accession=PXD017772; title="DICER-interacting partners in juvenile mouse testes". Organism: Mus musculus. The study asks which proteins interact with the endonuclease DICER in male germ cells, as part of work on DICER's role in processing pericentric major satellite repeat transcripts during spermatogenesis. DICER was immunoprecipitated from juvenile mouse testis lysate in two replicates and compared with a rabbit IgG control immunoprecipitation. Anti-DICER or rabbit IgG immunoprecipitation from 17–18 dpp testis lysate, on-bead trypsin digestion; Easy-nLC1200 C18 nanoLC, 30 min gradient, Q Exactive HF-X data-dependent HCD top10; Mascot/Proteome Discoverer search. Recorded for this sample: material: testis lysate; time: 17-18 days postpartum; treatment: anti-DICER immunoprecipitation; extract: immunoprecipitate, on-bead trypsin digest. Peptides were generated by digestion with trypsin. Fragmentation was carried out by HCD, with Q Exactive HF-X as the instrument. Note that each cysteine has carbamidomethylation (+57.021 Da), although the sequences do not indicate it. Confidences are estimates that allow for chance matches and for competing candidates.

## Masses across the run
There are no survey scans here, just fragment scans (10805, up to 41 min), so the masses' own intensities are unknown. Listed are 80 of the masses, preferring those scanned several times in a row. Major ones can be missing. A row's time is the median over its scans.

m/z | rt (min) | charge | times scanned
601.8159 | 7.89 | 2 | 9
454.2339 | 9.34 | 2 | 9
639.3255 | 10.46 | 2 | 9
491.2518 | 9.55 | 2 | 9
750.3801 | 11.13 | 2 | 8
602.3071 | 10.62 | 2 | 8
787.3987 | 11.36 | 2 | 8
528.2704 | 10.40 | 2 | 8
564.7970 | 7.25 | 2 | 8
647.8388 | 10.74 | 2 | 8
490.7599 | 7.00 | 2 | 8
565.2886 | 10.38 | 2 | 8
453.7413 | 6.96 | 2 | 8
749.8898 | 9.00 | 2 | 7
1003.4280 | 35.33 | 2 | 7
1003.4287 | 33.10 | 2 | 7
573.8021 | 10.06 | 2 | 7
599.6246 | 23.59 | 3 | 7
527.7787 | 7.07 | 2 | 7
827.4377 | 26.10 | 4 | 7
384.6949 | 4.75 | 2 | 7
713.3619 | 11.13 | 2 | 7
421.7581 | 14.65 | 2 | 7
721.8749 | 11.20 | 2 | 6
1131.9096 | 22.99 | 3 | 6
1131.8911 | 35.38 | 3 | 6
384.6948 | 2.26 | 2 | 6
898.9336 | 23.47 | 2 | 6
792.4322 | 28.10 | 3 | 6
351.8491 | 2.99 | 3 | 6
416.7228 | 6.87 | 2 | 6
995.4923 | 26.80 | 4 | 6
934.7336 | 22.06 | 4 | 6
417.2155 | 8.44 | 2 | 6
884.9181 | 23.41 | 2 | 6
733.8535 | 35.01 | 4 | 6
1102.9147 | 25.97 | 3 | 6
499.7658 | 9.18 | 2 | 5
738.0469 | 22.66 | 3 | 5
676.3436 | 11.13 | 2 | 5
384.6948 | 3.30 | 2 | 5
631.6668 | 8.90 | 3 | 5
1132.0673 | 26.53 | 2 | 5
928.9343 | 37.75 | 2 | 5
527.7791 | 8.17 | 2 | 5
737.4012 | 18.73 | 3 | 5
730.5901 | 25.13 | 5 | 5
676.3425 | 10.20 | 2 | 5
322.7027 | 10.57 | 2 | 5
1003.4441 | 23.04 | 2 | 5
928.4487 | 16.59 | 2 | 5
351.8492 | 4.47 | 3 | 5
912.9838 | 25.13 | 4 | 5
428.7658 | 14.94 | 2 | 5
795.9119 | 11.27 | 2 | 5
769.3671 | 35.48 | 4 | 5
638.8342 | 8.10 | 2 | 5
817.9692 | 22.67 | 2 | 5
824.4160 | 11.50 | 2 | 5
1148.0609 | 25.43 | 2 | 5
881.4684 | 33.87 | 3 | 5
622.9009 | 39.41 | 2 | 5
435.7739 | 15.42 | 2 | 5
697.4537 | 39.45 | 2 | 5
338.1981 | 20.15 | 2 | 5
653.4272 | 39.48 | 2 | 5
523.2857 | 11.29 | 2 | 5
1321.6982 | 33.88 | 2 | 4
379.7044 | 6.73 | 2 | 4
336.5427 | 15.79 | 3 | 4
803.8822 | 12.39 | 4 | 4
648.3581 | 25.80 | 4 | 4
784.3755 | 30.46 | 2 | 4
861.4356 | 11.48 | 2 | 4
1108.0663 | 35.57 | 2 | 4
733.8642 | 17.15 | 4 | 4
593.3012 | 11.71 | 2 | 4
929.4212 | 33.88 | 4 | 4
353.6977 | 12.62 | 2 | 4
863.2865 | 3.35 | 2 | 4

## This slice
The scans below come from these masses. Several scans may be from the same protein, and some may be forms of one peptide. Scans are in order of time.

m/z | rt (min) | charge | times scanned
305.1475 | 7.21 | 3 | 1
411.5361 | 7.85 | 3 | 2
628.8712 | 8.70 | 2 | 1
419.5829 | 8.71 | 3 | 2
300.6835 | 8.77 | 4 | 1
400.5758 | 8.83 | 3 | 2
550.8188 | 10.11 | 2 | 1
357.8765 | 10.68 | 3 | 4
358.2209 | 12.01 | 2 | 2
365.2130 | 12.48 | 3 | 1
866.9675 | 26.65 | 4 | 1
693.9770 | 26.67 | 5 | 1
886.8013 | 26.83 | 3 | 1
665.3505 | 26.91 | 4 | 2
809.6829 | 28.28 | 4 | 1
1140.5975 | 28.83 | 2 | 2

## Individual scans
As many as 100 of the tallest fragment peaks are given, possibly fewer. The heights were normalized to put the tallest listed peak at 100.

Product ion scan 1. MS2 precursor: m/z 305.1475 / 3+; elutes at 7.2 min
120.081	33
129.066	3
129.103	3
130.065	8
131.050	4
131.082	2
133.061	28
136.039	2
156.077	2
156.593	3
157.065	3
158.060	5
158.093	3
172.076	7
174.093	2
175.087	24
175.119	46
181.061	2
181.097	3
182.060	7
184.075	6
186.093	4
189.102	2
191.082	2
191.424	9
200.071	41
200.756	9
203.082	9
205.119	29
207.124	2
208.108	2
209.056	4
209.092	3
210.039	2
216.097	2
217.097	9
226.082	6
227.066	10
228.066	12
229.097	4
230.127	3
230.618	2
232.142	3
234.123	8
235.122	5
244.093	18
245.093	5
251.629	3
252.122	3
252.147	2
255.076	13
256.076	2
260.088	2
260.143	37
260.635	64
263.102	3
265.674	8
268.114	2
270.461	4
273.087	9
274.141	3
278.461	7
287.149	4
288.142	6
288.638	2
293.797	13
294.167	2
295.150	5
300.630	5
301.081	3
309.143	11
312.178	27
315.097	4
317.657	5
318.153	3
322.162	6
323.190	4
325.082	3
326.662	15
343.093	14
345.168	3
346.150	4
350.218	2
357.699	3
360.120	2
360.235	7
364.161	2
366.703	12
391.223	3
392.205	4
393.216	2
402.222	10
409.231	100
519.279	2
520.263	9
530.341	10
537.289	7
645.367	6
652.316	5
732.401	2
Best candidate: NFDQPHR
Match confidence: almost certain
Protein: Endoribonuclease Dicer (Dicer1, Q8R418)
Peak annotations: 120.081: F immonium; 156.593: y2^2; 158.093: y1-17; 175.119: y1; 205.119: y3^2; 216.097: int(DQ-28); 234.123: a2; 244.093: int(DQ); 245.093: b2-17; 260.635: y4-17^2; 263.102: int(FD); 294.167: y2-18; 295.150: y2-17; 312.178: y2; 317.657: y5-18^2; 318.153: y5-17^2; 326.662: y5^2; 360.120: b3-17; 391.223: y3-18; 392.205: y3-17; 409.231: y3; 519.279: y4-18; 520.263: y4-17; 537.289: y4; 652.316: y5

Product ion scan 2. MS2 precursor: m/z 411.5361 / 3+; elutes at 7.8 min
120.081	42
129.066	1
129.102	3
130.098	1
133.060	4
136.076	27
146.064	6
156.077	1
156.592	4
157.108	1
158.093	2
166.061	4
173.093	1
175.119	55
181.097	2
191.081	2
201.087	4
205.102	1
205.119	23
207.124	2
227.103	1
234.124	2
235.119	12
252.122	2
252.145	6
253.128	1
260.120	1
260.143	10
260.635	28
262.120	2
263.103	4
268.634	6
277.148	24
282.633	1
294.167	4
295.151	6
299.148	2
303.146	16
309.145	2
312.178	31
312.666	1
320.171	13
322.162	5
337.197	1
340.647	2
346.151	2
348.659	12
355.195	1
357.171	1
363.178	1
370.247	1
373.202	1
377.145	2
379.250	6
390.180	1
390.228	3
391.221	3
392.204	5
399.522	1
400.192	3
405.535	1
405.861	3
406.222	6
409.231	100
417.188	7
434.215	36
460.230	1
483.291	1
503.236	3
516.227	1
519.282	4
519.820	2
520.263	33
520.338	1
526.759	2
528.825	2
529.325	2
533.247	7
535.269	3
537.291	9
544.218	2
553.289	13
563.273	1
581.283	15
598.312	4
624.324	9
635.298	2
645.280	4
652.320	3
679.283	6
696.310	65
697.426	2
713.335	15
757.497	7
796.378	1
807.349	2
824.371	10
Against scan 1, the neutral mass is about 319.17 Da heavier. Recurring here: scan 1's y1, y2, y2^2, y3, y3^2, y4 and y5.
Best candidate: YRNFDQPHR
Match confidence: almost certain
Protein: Endoribonuclease Dicer (Dicer1, Q8R418)
Peak annotations: 120.081: F immonium; 136.076: Y immonium; 156.592: y2^2; 157.108: y1-18; 158.093: y1-17; 175.119: y1; 205.119: y3^2; 207.124: int(PH-28); 234.124: int(NF-28); 235.119: int(PH); 260.635: y4-17^2; 262.120: int(NF); 263.103: int(FD); 282.633: b4-17^2; 294.167: y2-18; 295.151: y2-17; 303.146: b2-17; 312.178: y2; 320.171: b2; 348.659: b5^2; 363.178: int(QPH); 377.145: int(NFD); 391.221: y3-18; 392.204: y3-17; 400.192: y6^2; 405.535: prec-18^3; 405.861: prec-17^3; 406.222: a3; 409.231: y3; 417.188: b3-17; 434.215: b3; 519.282: y4-18; 520.263: y4-17; 526.759: y8-17^2; 533.247: int(RNFD); 535.269: y8^2; 537.291: y4; 553.289: a4; 563.273: b4-18; 581.283: b4; 652.320: y5; 679.283: b5-17; 696.310: b5; 796.378: a6; 807.349: b6-17; 824.371: b6

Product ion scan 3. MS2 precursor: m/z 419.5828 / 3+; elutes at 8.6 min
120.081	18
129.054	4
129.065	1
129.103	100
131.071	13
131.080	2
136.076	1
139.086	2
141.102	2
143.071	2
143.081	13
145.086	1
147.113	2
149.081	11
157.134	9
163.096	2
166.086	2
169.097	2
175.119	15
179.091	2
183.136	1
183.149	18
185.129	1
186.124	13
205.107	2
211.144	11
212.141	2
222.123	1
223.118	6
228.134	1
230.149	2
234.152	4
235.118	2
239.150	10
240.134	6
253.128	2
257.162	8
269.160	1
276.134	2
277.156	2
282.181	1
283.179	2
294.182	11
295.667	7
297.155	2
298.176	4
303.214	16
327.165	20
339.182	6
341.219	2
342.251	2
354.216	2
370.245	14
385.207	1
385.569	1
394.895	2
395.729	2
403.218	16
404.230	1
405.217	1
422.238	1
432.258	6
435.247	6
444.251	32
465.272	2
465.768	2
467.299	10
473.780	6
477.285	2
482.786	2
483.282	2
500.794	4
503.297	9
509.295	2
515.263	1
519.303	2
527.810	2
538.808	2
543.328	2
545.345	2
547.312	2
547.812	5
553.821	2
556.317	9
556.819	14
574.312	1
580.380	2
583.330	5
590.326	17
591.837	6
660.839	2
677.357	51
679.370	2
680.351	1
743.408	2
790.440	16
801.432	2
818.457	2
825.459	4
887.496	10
Best candidate: GKALPLSSAEKR
Match confidence: almost certain
Protein: Endoribonuclease Dicer (Dicer1, Q8R418)
Peak annotations: 157.134: int(AL-28); 169.097: b2-17; 175.119: y1; 183.149: int(LP-28); 185.129: int(AL); 186.124: b2; 211.144: int(LP); 234.152: b5^2; 239.150: b3-18; 240.134: b3-17; 257.162: b3; 282.181: b6-17^2; 295.667: y5^2; 298.176: int(PLS); 303.214: y2; 339.182: y6^2; 342.251: a4; 370.245: b4; 385.207: int(PLSS); 395.729: y7^2; 432.258: y3; 435.247: y8-18^2; 444.251: y8^2; 467.299: b5; 500.794: y9^2; 503.297: y4; 580.380: b6; 590.326: y5; 677.357: y6; 790.440: y7; 887.496: y8

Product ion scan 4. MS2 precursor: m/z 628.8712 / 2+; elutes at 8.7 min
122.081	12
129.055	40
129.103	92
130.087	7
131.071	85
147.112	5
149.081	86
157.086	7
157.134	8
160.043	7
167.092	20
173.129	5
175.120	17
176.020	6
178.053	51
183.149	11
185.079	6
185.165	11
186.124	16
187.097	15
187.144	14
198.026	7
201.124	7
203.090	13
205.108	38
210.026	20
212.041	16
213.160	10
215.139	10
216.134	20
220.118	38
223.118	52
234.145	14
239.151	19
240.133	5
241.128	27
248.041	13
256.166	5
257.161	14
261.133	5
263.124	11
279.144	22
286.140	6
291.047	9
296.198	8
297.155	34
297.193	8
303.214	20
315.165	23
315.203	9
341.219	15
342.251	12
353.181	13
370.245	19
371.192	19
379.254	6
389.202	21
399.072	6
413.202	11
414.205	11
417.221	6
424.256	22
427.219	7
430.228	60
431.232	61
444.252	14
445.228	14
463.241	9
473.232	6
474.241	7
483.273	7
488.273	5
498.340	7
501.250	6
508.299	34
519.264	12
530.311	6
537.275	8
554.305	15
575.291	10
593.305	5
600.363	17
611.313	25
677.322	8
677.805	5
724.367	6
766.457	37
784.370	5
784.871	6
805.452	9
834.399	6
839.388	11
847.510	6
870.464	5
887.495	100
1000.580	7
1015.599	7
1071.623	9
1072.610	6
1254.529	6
Same neutral mass as scan 3, in a different charge state and at about the same time. Recurring here: that scan's b2, b3, b4, y1, y2, y8 and y8^2.
Best candidate: GKALPLSSAEKR
Match confidence: almost certain
Protein: Endoribonuclease Dicer (Dicer1, Q8R418)
Peak annotations: 175.120: y1; 186.124: b2; 239.151: b3-18; 240.133: b3-17; 257.161: b3; 303.214: y2; 342.251: a4; 370.245: b4; 444.252: y8^2; 600.363: y11^2; 870.464: y8-17; 887.495: y8; 1000.580: y9; 1071.623: y10

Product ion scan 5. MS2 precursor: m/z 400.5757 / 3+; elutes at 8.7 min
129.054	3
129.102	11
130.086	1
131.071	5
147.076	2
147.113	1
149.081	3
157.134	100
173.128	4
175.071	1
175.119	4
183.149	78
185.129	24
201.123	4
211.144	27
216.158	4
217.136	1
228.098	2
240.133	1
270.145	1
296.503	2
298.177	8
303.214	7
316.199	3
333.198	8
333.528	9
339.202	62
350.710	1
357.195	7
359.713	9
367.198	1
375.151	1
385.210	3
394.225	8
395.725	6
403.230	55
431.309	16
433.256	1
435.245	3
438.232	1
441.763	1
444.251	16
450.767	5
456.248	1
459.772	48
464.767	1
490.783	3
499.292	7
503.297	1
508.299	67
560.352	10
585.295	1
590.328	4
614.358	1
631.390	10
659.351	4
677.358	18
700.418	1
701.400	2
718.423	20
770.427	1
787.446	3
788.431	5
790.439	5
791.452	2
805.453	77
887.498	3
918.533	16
Best candidate: ALPLSSAEKRK
Match confidence: almost certain
Protein: Endoribonuclease Dicer (Dicer1, Q8R418)
Peak annotations: 129.102: y1-18; 130.086: y1-17; 147.076: int(SS-28); 147.113: y1; 157.134: a2; 173.128: int(LS-28); 175.071: int(SS); 183.149: int(LP-28); 185.129: b2; 201.123: int(LS); 211.144: int(LP); 216.158: y3^2; 298.177: int(PLS); 303.214: y2; 316.199: y5^2; 339.202: y9^3; 350.710: y6-18^2; 359.713: y6^2; 375.151: int(SSAE); 385.210: int(PLSS); 394.225: y7-18^2; 403.230: y7^2; 431.309: y3; 450.767: y8-18^2; 456.248: int(PLSSA); 459.772: y8^2; 499.292: y9-18^2; 508.299: y9^2; 560.352: y4; 614.358: y5-17; 631.390: y5; 701.400: y6-17; 718.423: y6; 787.446: y7-18; 788.431: y7-17; 805.453: y7; 918.533: y8

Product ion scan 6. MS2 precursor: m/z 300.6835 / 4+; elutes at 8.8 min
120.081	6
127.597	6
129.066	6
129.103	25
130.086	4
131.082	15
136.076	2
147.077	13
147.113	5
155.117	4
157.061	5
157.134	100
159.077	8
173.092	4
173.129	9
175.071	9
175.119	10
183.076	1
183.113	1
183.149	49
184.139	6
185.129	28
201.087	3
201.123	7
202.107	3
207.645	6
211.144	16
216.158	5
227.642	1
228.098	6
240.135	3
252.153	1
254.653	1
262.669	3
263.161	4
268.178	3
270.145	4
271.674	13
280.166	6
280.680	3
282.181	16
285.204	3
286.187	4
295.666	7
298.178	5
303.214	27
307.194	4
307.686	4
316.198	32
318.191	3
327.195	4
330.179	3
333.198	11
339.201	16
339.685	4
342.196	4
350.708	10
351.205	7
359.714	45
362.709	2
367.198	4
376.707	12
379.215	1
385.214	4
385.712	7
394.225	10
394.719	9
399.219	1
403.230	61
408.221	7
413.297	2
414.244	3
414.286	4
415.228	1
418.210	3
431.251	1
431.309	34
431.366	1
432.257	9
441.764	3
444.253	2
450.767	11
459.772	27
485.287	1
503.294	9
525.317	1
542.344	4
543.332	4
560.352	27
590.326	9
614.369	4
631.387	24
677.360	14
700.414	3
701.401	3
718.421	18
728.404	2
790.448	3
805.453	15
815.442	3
The same neutral mass as scan 5, at another charge and at about the same time. Shared peaks include scan 5's y5, y5^2, y6, y6^2, y7, y7^2, y8^2 and y9^3.
Best candidate: ALPLSSAEKRK
Match confidence: almost certain
Protein: Endoribonuclease Dicer (Dicer1, Q8R418)
Peak annotations: 129.103: y1-18; 130.086: y1-17; 131.082: int(SA-28); 147.077: int(SS-28); 147.113: y1; 157.061: int(SS-18); 157.134: a2; 159.077: int(SA); 173.092: int(AE-28); 173.129: int(LS-28); 175.071: int(SS); 183.076: int(AE-18); 183.113: int(LS-18); 183.149: int(LP-28); 185.129: b2; 201.087: int(AE); 201.123: int(LS); 207.645: y3-17^2; 211.144: int(LP); 216.158: y3^2; 254.653: y9^4; 271.674: y4-18^2; 280.166: int(PLS-18); 280.680: y4^2; 282.181: b3; 285.204: y2-18; 286.187: y2-17; 298.178: int(PLS); 303.214: y2; 307.194: y5-18^2; 307.686: y5-17^2; 316.198: y5^2; 339.201: y9^3; 350.708: y6-18^2; 351.205: y6-17^2; 359.714: y6^2; 394.225: y7-18^2; 394.719: y7-17^2; 403.230: y7^2; 413.297: y3-18; 414.244: int(EKR); 414.286: y3-17; 431.309: y3; 450.767: y8-18^2; 459.772: y8^2; 542.344: y4-18; 560.352: y4; 614.369: y5-17; 631.387: y5; 700.414: y6-18; 701.401: y6-17; 718.421: y6; 805.453: y7

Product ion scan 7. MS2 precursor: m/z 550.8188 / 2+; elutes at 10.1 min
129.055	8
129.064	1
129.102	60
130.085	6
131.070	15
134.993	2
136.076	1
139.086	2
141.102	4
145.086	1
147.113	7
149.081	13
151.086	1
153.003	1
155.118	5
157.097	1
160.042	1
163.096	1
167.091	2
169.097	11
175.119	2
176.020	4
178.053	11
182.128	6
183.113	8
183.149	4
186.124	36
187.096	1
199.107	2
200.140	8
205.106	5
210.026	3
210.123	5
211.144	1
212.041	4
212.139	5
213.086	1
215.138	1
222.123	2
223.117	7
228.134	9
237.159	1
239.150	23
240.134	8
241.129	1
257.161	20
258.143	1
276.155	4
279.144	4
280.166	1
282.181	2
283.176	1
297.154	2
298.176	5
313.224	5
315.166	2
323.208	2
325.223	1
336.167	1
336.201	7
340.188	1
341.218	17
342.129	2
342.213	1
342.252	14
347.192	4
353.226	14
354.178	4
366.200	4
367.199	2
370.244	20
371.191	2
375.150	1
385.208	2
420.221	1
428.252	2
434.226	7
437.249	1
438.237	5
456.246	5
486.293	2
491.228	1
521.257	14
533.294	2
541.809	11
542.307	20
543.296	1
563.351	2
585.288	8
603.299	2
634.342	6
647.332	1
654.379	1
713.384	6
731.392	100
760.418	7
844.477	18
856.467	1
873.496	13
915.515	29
Relative to scan 3, this peptide measures about 156.10 Da lighter. Recurring here: scan 3's b2, b3 and b4. Moved by the same mass: that scan's y2 to 147.113 (y1 here), y3 to 276.155 (y2 here), y4 to 347.192 (y3 here), y5 to 434.226 (y4 here), y6 to 521.257 (y5 here).
Best candidate: GKALPLSSAEK
Match confidence: almost certain
Protein: Endoribonuclease Dicer (Dicer1, Q8R418)
Peak annotations: 129.102: y1-18; 130.085: y1-17; 147.113: y1; 169.097: b2-17; 183.149: int(LP-28); 186.124: b2; 200.140: int(KA); 211.144: int(LP); 239.150: b3-18; 240.134: b3-17; 257.161: b3; 258.143: y2-18; 276.155: y2; 280.166: int(PLS-18); 282.181: b6-17^2; 298.176: int(PLS); 313.224: int(KAL); 342.252: a4; 347.192: y3; 366.200: y7^2; 370.244: b4; 375.150: int(SSAE); 385.208: int(PLSS); 434.226: y4; 456.246: int(PLSSA); 521.257: y5; 541.809: prec-18^2; 542.307: prec-17^2; 563.351: b6-17; 585.288: int(PLSSAE); 634.342: y6; 713.384: y7-18; 731.392: y7; 844.477: y8; 915.515: y9

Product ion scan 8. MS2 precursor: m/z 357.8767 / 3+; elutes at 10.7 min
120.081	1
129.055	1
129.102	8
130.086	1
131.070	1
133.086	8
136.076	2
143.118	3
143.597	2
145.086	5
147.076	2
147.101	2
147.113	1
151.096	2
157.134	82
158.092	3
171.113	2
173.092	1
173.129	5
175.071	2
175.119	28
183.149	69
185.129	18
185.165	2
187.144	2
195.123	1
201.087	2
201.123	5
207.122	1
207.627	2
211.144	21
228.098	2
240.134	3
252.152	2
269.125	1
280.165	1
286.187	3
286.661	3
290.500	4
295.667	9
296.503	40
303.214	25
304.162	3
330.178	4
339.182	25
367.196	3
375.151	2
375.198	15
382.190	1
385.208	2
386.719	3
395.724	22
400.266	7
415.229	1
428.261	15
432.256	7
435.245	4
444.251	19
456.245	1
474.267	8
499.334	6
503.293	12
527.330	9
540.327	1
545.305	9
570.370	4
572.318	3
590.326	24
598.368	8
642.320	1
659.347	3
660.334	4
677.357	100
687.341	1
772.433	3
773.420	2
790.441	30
Against scan 6, this peptide measures about 128.10 Da lighter. Recurring here: that scan's b2. Moved by the same mass, divided by the ion's charge: that scan's y2 to 175.119 (y1 here), y3 to 303.214 (y2 here), y4 to 432.256 (y3 here), y5 to 503.293 (y4 here), y5^2 to 252.152 (y4^2 here).
Best candidate: ALPLSSAEKR
Match confidence: almost certain
Protein: Endoribonuclease Dicer (Dicer1, Q8R418)
Peak annotations: 143.597: y2-17^2; 147.076: int(SS-28); 157.134: a2; 158.092: y1-17; 173.092: int(AE-28); 173.129: int(LS-28); 175.071: int(SS); 175.119: y1; 183.149: int(LP-28); 185.129: b2; 201.087: int(AE); 201.123: int(LS); 207.627: y3-18^2; 211.144: int(LP); 252.152: y4^2; 286.187: y2-17; 286.661: y5-18^2; 295.667: y5^2; 296.503: y8^3; 303.214: y2; 330.178: y6-18^2; 339.182: y6^2; 375.151: int(SSAE); 385.208: int(PLSS); 386.719: y7-18^2; 395.724: y7^2; 415.229: y3-17; 432.256: y3; 435.245: y8-18^2; 444.251: y8^2; 456.245: int(PLSSA); 503.293: y4; 572.318: y5-18; 590.326: y5; 659.347: y6-18; 660.334: y6-17; 677.357: y6; 772.433: y7-18; 773.420: y7-17; 790.441: y7

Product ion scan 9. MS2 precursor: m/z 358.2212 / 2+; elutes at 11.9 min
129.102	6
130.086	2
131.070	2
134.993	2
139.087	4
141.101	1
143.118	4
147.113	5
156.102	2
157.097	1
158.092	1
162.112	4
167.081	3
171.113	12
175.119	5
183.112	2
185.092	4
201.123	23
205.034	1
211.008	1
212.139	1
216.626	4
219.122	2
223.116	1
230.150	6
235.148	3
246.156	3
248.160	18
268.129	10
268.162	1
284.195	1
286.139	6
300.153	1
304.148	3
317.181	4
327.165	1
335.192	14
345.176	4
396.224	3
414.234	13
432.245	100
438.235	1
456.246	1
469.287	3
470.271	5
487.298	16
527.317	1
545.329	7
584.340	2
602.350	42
Best candidate: IGIPSTK
Match confidence: almost certain
Protein: Endoribonuclease Dicer (Dicer1, Q8R418)
Peak annotations: 129.102: y1-18; 130.086: y1-17; 143.118: a2; 147.113: y1; 157.097: int(PS-28); 167.081: int(PS-18); 171.113: b2; 185.092: int(PS); 216.626: y4^2; 230.150: y2-18; 248.160: y2; 268.129: int(PST-18); 284.195: b3; 286.139: int(PST); 317.181: y3-18; 335.192: y3; 414.234: y4-18; 432.245: y4; 527.317: y5-18; 545.329: y5; 584.340: y6-18; 602.350: y6

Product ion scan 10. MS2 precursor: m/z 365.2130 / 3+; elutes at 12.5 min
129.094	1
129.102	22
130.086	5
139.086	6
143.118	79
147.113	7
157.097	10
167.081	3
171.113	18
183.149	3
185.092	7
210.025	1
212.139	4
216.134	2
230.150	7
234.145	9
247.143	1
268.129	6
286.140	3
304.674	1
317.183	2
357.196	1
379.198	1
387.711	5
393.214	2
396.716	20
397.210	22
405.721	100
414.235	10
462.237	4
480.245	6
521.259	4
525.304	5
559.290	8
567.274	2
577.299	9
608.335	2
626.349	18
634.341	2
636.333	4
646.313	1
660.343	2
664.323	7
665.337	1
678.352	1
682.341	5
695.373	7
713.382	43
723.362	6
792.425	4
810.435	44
Against scan 9, this peptide measures about 378.19 Da heavier. The peaks in common include scan 9's b2 and y1. Shifted by that mass, divided by the ion's charge: that scan's y2 to 626.349 (y5 here), y3 to 713.382 (y6 here), y4 to 810.435 (y7 here), y4^2 to 405.721 (y7^2 here).
Best candidate: IGIPSTKYSK
Match confidence: almost certain
Protein: Endoribonuclease Dicer (Dicer1, Q8R418)
Peak annotations: 129.102: y1-18; 130.086: y1-17; 143.118: a2; 147.113: y1; 157.097: int(PS-28); 167.081: int(PS-18); 171.113: b2; 185.092: int(PS); 212.139: int(TK-18); 216.134: y2-18; 230.150: int(TK); 234.145: y2; 268.129: int(PST-18); 286.140: int(PST); 304.674: y5-18^2; 317.183: int(STK); 357.196: y6^2; 379.198: y3-18; 393.214: int(TKY); 396.716: y7-18^2; 397.210: y3; 405.721: y7^2; 414.235: int(PSTK); 480.245: int(STKY); 525.304: y4; 577.299: int(PSTKY); 608.335: y5-18; 626.349: y5; 695.373: y6-18; 713.382: y6; 792.425: y7-18; 810.435: y7

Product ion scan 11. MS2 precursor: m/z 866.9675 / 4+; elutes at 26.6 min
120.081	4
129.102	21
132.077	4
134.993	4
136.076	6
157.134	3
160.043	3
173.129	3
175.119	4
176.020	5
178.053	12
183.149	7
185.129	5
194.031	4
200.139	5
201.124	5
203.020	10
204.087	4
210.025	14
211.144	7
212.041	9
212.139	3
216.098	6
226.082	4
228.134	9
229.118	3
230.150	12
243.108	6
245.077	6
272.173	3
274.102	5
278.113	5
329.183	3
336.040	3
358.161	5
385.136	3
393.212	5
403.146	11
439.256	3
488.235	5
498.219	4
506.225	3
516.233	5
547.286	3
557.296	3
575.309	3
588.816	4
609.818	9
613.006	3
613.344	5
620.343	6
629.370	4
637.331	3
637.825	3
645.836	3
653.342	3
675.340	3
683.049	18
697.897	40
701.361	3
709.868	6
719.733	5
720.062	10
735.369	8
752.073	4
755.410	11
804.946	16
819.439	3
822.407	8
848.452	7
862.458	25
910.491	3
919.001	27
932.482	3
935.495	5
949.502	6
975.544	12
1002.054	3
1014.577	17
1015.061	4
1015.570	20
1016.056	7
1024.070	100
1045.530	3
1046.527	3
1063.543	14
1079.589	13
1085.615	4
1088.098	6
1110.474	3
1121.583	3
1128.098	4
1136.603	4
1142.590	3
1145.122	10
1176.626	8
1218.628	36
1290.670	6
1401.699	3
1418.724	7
Best candidate: TKYNLDLTNLNQPLLDVDHTSSRLNLLTPR
Match confidence: almost certain
Protein: Endoribonuclease Dicer (Dicer1, Q8R418)
Peak annotations: 136.076: Y immonium; 175.119: y1; 183.149: int(PL-28); 200.139: int(NL-28); 201.124: int(LD-28); 211.144: int(PL); 212.139: b2-18; 216.098: int(TN); 228.134: int(NL); 229.118: int(LD); 230.150: b2; 243.108: int(NQ); 272.173: y2; 278.113: int(YN); 329.183: int(LTN); 393.212: b3; 439.256: int(PLLD); 506.225: int(YNLD); 575.309: y15^3; 588.816: b10^2; 613.006: y16^3; 613.344: y16^3 13C; 620.343: b5; 629.370: y11^2; 637.331: b11-17^2; 645.836: b11^2; 683.049: y18^3; 697.897: y12^2; 701.361: b12-17^2; 709.868: b12^2; 735.369: b6; 755.410: y13^2; 804.946: y14^2; 848.452: b7; 862.458: y15^2; 910.491: y16-17^2; 919.001: y16^2; 949.502: b8; 975.544: y17^2; 1015.061: y18-18^2; 1024.070: y18^2; 1045.530: b9-18; 1046.527: b9-18 13C; 1063.543: b9; 1079.589: y19-17^2; 1088.098: y19^2; 1136.603: y20-17^2; 1145.122: y20^2; 1176.626: b10; 1290.670: b11; 1401.699: b12-17; 1418.724: b12

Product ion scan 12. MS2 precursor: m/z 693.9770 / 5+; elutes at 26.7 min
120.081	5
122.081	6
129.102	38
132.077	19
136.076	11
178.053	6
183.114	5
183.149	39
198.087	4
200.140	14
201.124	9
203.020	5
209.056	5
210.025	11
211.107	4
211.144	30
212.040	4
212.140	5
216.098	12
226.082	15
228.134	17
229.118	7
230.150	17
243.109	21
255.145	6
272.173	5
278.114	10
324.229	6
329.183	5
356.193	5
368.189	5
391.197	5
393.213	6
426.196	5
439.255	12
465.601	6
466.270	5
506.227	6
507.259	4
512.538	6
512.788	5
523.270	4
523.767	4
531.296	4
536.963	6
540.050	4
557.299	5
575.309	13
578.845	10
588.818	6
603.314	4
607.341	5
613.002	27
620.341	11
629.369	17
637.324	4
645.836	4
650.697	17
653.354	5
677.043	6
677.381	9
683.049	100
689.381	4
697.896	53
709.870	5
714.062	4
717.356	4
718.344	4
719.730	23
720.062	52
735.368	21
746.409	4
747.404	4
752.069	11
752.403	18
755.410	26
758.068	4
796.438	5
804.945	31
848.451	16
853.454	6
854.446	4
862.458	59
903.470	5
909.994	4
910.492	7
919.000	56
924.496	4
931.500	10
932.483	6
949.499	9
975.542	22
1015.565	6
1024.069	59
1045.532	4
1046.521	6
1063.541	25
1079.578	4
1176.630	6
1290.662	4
Best candidate: TKYNLDLTNLNQPLLDVDHTSSRLNLLTPR as its M+1 isotope
Match confidence: almost certain
Protein: Endoribonuclease Dicer (Dicer1, Q8R418)
Peak annotations: 136.076: Y immonium; 183.149: int(PL-28); 198.087: int(TN-18); 200.140: int(NL-28); 201.124: int(LD-28); 211.144: int(PL); 212.140: b2-18; 216.098: int(TN); 228.134: int(NL); 229.118: int(LD); 230.150: b2; 243.109: int(NQ); 255.145: y2-17; 272.173: y2; 278.114: int(YN); 324.229: int(PLL); 329.183: int(LTN); 356.193: y3-17; 368.189: b6^2; 391.197: int(YNL); 393.213: b3; 439.255: int(PLLD); 465.601: y12^3; 506.227: int(YNLD); 507.259: b4; 523.270: b9-18^2; 523.767: b9-17^2; 536.963: y14^3; 575.309: y15^3; 578.845: y10^2; 588.818: b10^2; 603.314: b5-17; 613.002: y16^3; 620.341: b5; 629.369: y11^2; 637.324: b11-17^2; 645.836: b11^2; 650.697: y17^3; 653.354: int(PLLDVD); 683.049: y18^3; 689.381: y12-17^2; 697.896: y12^2; 709.870: b12^2; 717.356: b6-18; 718.344: b6-17; 735.368: b6; 746.409: y13-18^2; 755.410: y13^2; 796.438: y14-17^2; 804.945: y14^2; 848.451: b7; 853.454: y15-18^2; 862.458: y15^2; 909.994: y16-18^2; 910.492: y16-17^2; 919.000: y16^2; 949.499: b8; 975.542: y17^2; 1015.565: y18-17^2; 1024.069: y18^2; 1045.532: b9-18; 1046.521: b9-17; 1063.541: b9; 1079.578: y19-17^2; 1176.630: b10; 1290.662: b11

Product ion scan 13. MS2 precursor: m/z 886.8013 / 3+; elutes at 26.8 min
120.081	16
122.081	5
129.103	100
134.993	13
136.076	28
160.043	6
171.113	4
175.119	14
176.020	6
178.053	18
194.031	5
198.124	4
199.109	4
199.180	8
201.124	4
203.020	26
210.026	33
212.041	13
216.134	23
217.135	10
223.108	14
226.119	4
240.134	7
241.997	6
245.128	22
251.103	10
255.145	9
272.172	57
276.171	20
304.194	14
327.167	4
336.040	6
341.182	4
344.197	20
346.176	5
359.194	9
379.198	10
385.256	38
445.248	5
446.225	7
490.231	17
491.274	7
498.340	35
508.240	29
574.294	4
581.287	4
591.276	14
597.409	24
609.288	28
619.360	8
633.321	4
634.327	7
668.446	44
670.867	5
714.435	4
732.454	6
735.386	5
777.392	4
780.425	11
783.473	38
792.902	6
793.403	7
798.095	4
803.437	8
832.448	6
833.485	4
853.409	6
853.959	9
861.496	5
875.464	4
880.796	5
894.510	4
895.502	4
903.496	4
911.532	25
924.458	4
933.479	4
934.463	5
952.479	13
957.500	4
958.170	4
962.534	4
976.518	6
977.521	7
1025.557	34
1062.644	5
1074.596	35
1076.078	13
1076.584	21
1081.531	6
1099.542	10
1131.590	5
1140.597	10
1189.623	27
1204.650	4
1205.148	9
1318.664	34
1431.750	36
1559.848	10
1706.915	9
Best candidate: YSKETPFVFKLEDYQDAVIIPR
Match confidence: almost certain
Protein: Endoribonuclease Dicer (Dicer1, Q8R418)
Peak annotations: 120.081: F immonium; 136.076: Y immonium; 171.113: int(AV); 175.119: y1; 198.124: int(SK-18); 199.109: int(TP); 216.134: int(SK); 217.135: int(PF-28); 223.108: a2; 245.128: int(PF); 251.103: b2; 255.145: y2-17; 272.172: y2; 276.171: int(FK); 341.182: int(KET-18); 344.197: int(PFV); 346.176: int(TPF); 359.194: int(KET); 379.198: b3; 385.256: y3; 445.248: int(TPFV); 446.225: int(SKET); 490.231: b4-18; 498.340: y4; 508.240: b4; 591.276: b5-18; 597.409: y5; 609.288: b5; 619.360: int(PFVFK); 668.446: y6; 670.867: b11^2; 735.386: b12^2; 780.425: y13^2; 783.473: y7; 792.902: b13^2; 793.403: b13^2 13C; 803.437: y20^3; 832.448: y21^3; 853.409: b7; 853.959: y14^2; 880.796: prec-18^3; 894.510: y8-17; 903.496: y15^2; 911.532: y8; 934.463: b8-18; 952.479: b8; 1025.557: y17^2; 1074.596: y9; 1076.078: y18^2; 1076.584: y18^2 13C; 1081.531: b9-18; 1099.542: b9; 1131.590: y19-18^2; 1140.597: y19^2; 1189.623: y10; 1204.650: y20^2; 1205.148: y20^2 13C; 1318.664: y11; 1431.750: y12; 1559.848: y13; 1706.915: y14

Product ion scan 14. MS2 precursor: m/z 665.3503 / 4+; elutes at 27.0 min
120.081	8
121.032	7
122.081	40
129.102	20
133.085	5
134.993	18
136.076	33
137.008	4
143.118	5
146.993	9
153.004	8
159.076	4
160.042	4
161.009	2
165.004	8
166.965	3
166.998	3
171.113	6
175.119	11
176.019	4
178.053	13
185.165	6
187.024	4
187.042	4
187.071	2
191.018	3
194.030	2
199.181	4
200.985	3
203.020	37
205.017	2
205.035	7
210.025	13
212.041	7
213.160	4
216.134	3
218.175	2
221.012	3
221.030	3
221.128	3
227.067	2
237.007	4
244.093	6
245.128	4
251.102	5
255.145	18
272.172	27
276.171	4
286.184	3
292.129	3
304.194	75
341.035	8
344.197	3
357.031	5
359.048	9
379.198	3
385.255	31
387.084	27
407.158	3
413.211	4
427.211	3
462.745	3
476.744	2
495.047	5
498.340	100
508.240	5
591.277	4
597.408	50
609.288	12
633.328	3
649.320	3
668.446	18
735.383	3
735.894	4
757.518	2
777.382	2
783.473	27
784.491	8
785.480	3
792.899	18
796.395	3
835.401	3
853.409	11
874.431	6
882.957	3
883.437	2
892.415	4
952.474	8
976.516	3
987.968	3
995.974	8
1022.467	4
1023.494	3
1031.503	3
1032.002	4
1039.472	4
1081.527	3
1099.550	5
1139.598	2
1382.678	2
Same neutral mass as scan 13, in a different charge state and at about the same time. The peaks in common include that scan's b13^2, y1, y2, y3, y4, y5, y6 and y7.
Best candidate: YSKETPFVFKLEDYQDAVIIPR
Match confidence: almost certain
Protein: Endoribonuclease Dicer (Dicer1, Q8R418)
Peak annotations: 120.081: F immonium; 136.076: Y immonium; 143.118: int(AV-28); 159.076: int(DA-28); 171.113: int(AV); 175.119: y1; 185.165: int(VI-28); 187.071: int(DA); 213.160: int(VI); 216.134: int(SK); 244.093: int(QD); 245.128: int(PF); 251.102: b2; 255.145: y2-17; 272.172: y2; 276.171: int(FK); 292.129: int(YQ); 344.197: int(PFV); 379.198: b3; 385.255: y3; 407.158: int(DYQ); 427.211: b7^2; 476.744: b8^2; 498.340: y4; 508.240: b4; 591.277: b5-18; 597.408: y5; 609.288: b5; 668.446: y6; 735.383: b12^2; 783.473: y7; 792.899: b13^2; 835.401: b7-18; 853.409: b7; 874.431: b14^2; 952.474: b8; 995.974: b16^2; 1031.503: b17^2; 1032.002: b17^2 13C; 1081.527: b9-18; 1099.550: b9

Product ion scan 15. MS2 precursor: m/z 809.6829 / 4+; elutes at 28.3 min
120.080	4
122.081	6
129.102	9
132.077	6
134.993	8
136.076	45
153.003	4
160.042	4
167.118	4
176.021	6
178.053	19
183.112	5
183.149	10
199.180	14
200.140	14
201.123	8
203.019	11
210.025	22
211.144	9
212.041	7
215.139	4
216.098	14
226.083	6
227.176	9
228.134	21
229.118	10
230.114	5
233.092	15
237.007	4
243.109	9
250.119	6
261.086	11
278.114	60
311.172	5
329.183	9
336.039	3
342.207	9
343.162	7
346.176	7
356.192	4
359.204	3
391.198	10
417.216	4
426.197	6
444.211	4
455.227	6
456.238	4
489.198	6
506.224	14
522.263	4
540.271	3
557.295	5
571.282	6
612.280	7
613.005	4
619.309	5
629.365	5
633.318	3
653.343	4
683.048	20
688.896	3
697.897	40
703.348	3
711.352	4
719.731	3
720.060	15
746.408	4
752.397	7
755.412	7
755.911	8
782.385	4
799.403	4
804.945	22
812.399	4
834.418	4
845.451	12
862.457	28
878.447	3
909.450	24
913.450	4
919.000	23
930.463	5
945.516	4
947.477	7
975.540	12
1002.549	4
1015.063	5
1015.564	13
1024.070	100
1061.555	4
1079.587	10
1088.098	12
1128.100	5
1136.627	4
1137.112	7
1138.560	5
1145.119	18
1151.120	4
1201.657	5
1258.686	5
Against scan 11, this peptide measures about 229.14 Da lighter. The peaks in common include scan 11's y15^2, y16^2, y16^3, y17^2, y18^2, y18^3, y19^2 and y20^2. Moved by the same mass: that scan's b5 to 391.198 (b3 here), b6 to 506.224 (b4 here), b7 to 619.309 (b5 here), b10 to 947.477 (b8 here).
Best candidate: YNLDLTNLNQPLLDVDHTSSRLNLLTPR
Match confidence: almost certain
Protein: Endoribonuclease Dicer (Dicer1, Q8R418)
Peak annotations: 136.076: Y immonium; 183.149: int(PL-28); 200.140: int(NL-28); 201.123: int(LD-28); 211.144: int(PL); 215.139: int(LT); 216.098: int(TN); 228.134: int(NL); 229.118: int(LD); 243.109: int(NQ); 250.119: a2; 261.086: b2-17; 278.114: b2; 311.172: int(LTN-18); 329.183: int(LTN); 343.162: int(NLD); 356.192: y3-17; 391.198: b3; 444.211: int(DLTN); 489.198: b4-17; 506.224: b4; 613.005: y16^3; 619.309: b5; 629.365: y11^2; 683.048: y18^3; 688.896: y12-18^2; 697.897: y12^2; 746.408: y13-18^2; 755.412: y13^2; 755.911: y13^2 13C; 804.945: y14^2; 862.457: y15^2; 919.000: y16^2; 930.463: b8-17; 947.477: b8; 975.540: y17^2; 1015.063: y18-18^2; 1015.564: y18-17^2; 1024.070: y18^2; 1079.587: y19-17^2; 1088.098: y19^2; 1145.119: y20^2; 1201.657: y21^2; 1258.686: y22^2
Likely co-fragmented peptide: LLDFGSLSNLQVTQPTVGM(+15.99)NFK/3 at m/z 809.08, with 227.176: b2; 612.280: y5; 711.352: y6; 812.399: y7; 909.450: y8; 1138.560: y10

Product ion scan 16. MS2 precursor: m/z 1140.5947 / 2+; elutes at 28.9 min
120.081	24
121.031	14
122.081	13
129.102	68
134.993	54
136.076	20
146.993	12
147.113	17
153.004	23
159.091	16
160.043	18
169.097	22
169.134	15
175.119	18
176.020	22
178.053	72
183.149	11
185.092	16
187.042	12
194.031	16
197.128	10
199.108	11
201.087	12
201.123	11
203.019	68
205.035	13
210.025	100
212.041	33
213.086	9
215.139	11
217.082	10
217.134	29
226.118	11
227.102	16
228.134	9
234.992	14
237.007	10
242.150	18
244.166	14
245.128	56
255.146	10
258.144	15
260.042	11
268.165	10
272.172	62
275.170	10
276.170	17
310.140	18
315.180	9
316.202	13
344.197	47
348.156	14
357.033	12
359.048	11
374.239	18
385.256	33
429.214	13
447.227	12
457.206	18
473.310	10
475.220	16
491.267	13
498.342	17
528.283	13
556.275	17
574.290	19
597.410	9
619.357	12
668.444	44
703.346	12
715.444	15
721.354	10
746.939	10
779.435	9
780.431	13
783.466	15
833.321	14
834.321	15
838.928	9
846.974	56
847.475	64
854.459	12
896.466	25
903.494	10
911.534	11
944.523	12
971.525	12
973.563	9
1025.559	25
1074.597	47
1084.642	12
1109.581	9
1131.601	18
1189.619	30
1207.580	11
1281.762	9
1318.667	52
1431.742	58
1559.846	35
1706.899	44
Compared with scan 14, this peptide measures about 378.20 Da lighter. Recurring here: scan 14's y1, y2, y3, y4, y5, y6 and y7. Shifted by that mass: scan 14's b7 to 475.220 (b4 here), b8 to 574.290 (b5 here), b9 to 721.354 (b6 here).
Best candidate: ETPFVFKLEDYQDAVIIPR
Match confidence: almost certain
Protein: Endoribonuclease Dicer (Dicer1, Q8R418)
Peak annotations: 120.081: F immonium; 136.076: Y immonium; 175.119: y1; 213.086: b2-18; 255.146: y2-17; 272.172: y2; 310.140: b3-18; 344.197: int(PFV); 385.256: y3; 447.227: a4; 457.206: b4-18; 475.220: b4; 491.267: int(PFVF); 498.342: y4; 556.275: b5-18; 574.290: b5; 597.410: y5; 619.357: int(PFVFK); 668.444: y6; 703.346: b6-18; 721.354: b6; 780.431: y13^2; 783.466: y7; 903.494: y15^2; 911.534: y8; 944.523: b8-18; 1025.559: y17^2; 1074.597: y9; 1131.601: prec-18^2; 1189.619: y10; 1318.667: y11; 1431.742: y12; 1559.846: y13; 1706.899: y14

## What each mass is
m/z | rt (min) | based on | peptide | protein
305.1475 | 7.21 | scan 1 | NFDQPHR | Dicer1
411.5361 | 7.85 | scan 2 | YRNFDQPHR | Dicer1
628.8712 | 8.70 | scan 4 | GKALPLSSAEKR | Dicer1
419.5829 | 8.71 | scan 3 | GKALPLSSAEKR | Dicer1
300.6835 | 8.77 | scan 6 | ALPLSSAEKRK | Dicer1
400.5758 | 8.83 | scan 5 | ALPLSSAEKRK | Dicer1
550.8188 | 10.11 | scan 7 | GKALPLSSAEK | Dicer1
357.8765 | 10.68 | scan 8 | ALPLSSAEKR | Dicer1
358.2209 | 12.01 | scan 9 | IGIPSTK | Dicer1
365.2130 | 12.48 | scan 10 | IGIPSTKYSK | Dicer1
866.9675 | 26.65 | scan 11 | TKYNLDLTNLNQPLLDVDHTSSRLNLLTPR | Dicer1
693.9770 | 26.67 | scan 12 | TKYNLDLTNLNQPLLDVDHTSSRLNLLTPR as its M+1 isotope | Dicer1
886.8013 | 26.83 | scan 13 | YSKETPFVFKLEDYQDAVIIPR | Dicer1
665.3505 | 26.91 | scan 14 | YSKETPFVFKLEDYQDAVIIPR | Dicer1
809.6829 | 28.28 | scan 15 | YNLDLTNLNQPLLDVDHTSSRLNLLTPR | Dicer1
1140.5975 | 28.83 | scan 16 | ETPFVFKLEDYQDAVIIPR | Dicer1

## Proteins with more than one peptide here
- Scans 1, 2, 3, 4, 5, 6, 7, 8, 9, 10, 11, 12, 13, 14, 15 and 16: 12 peptides of Endoribonuclease Dicer (Dicer1, Q8R418). These scans cover residues 907-944, 974-1003 and 1009-1021 of its 1916 residues.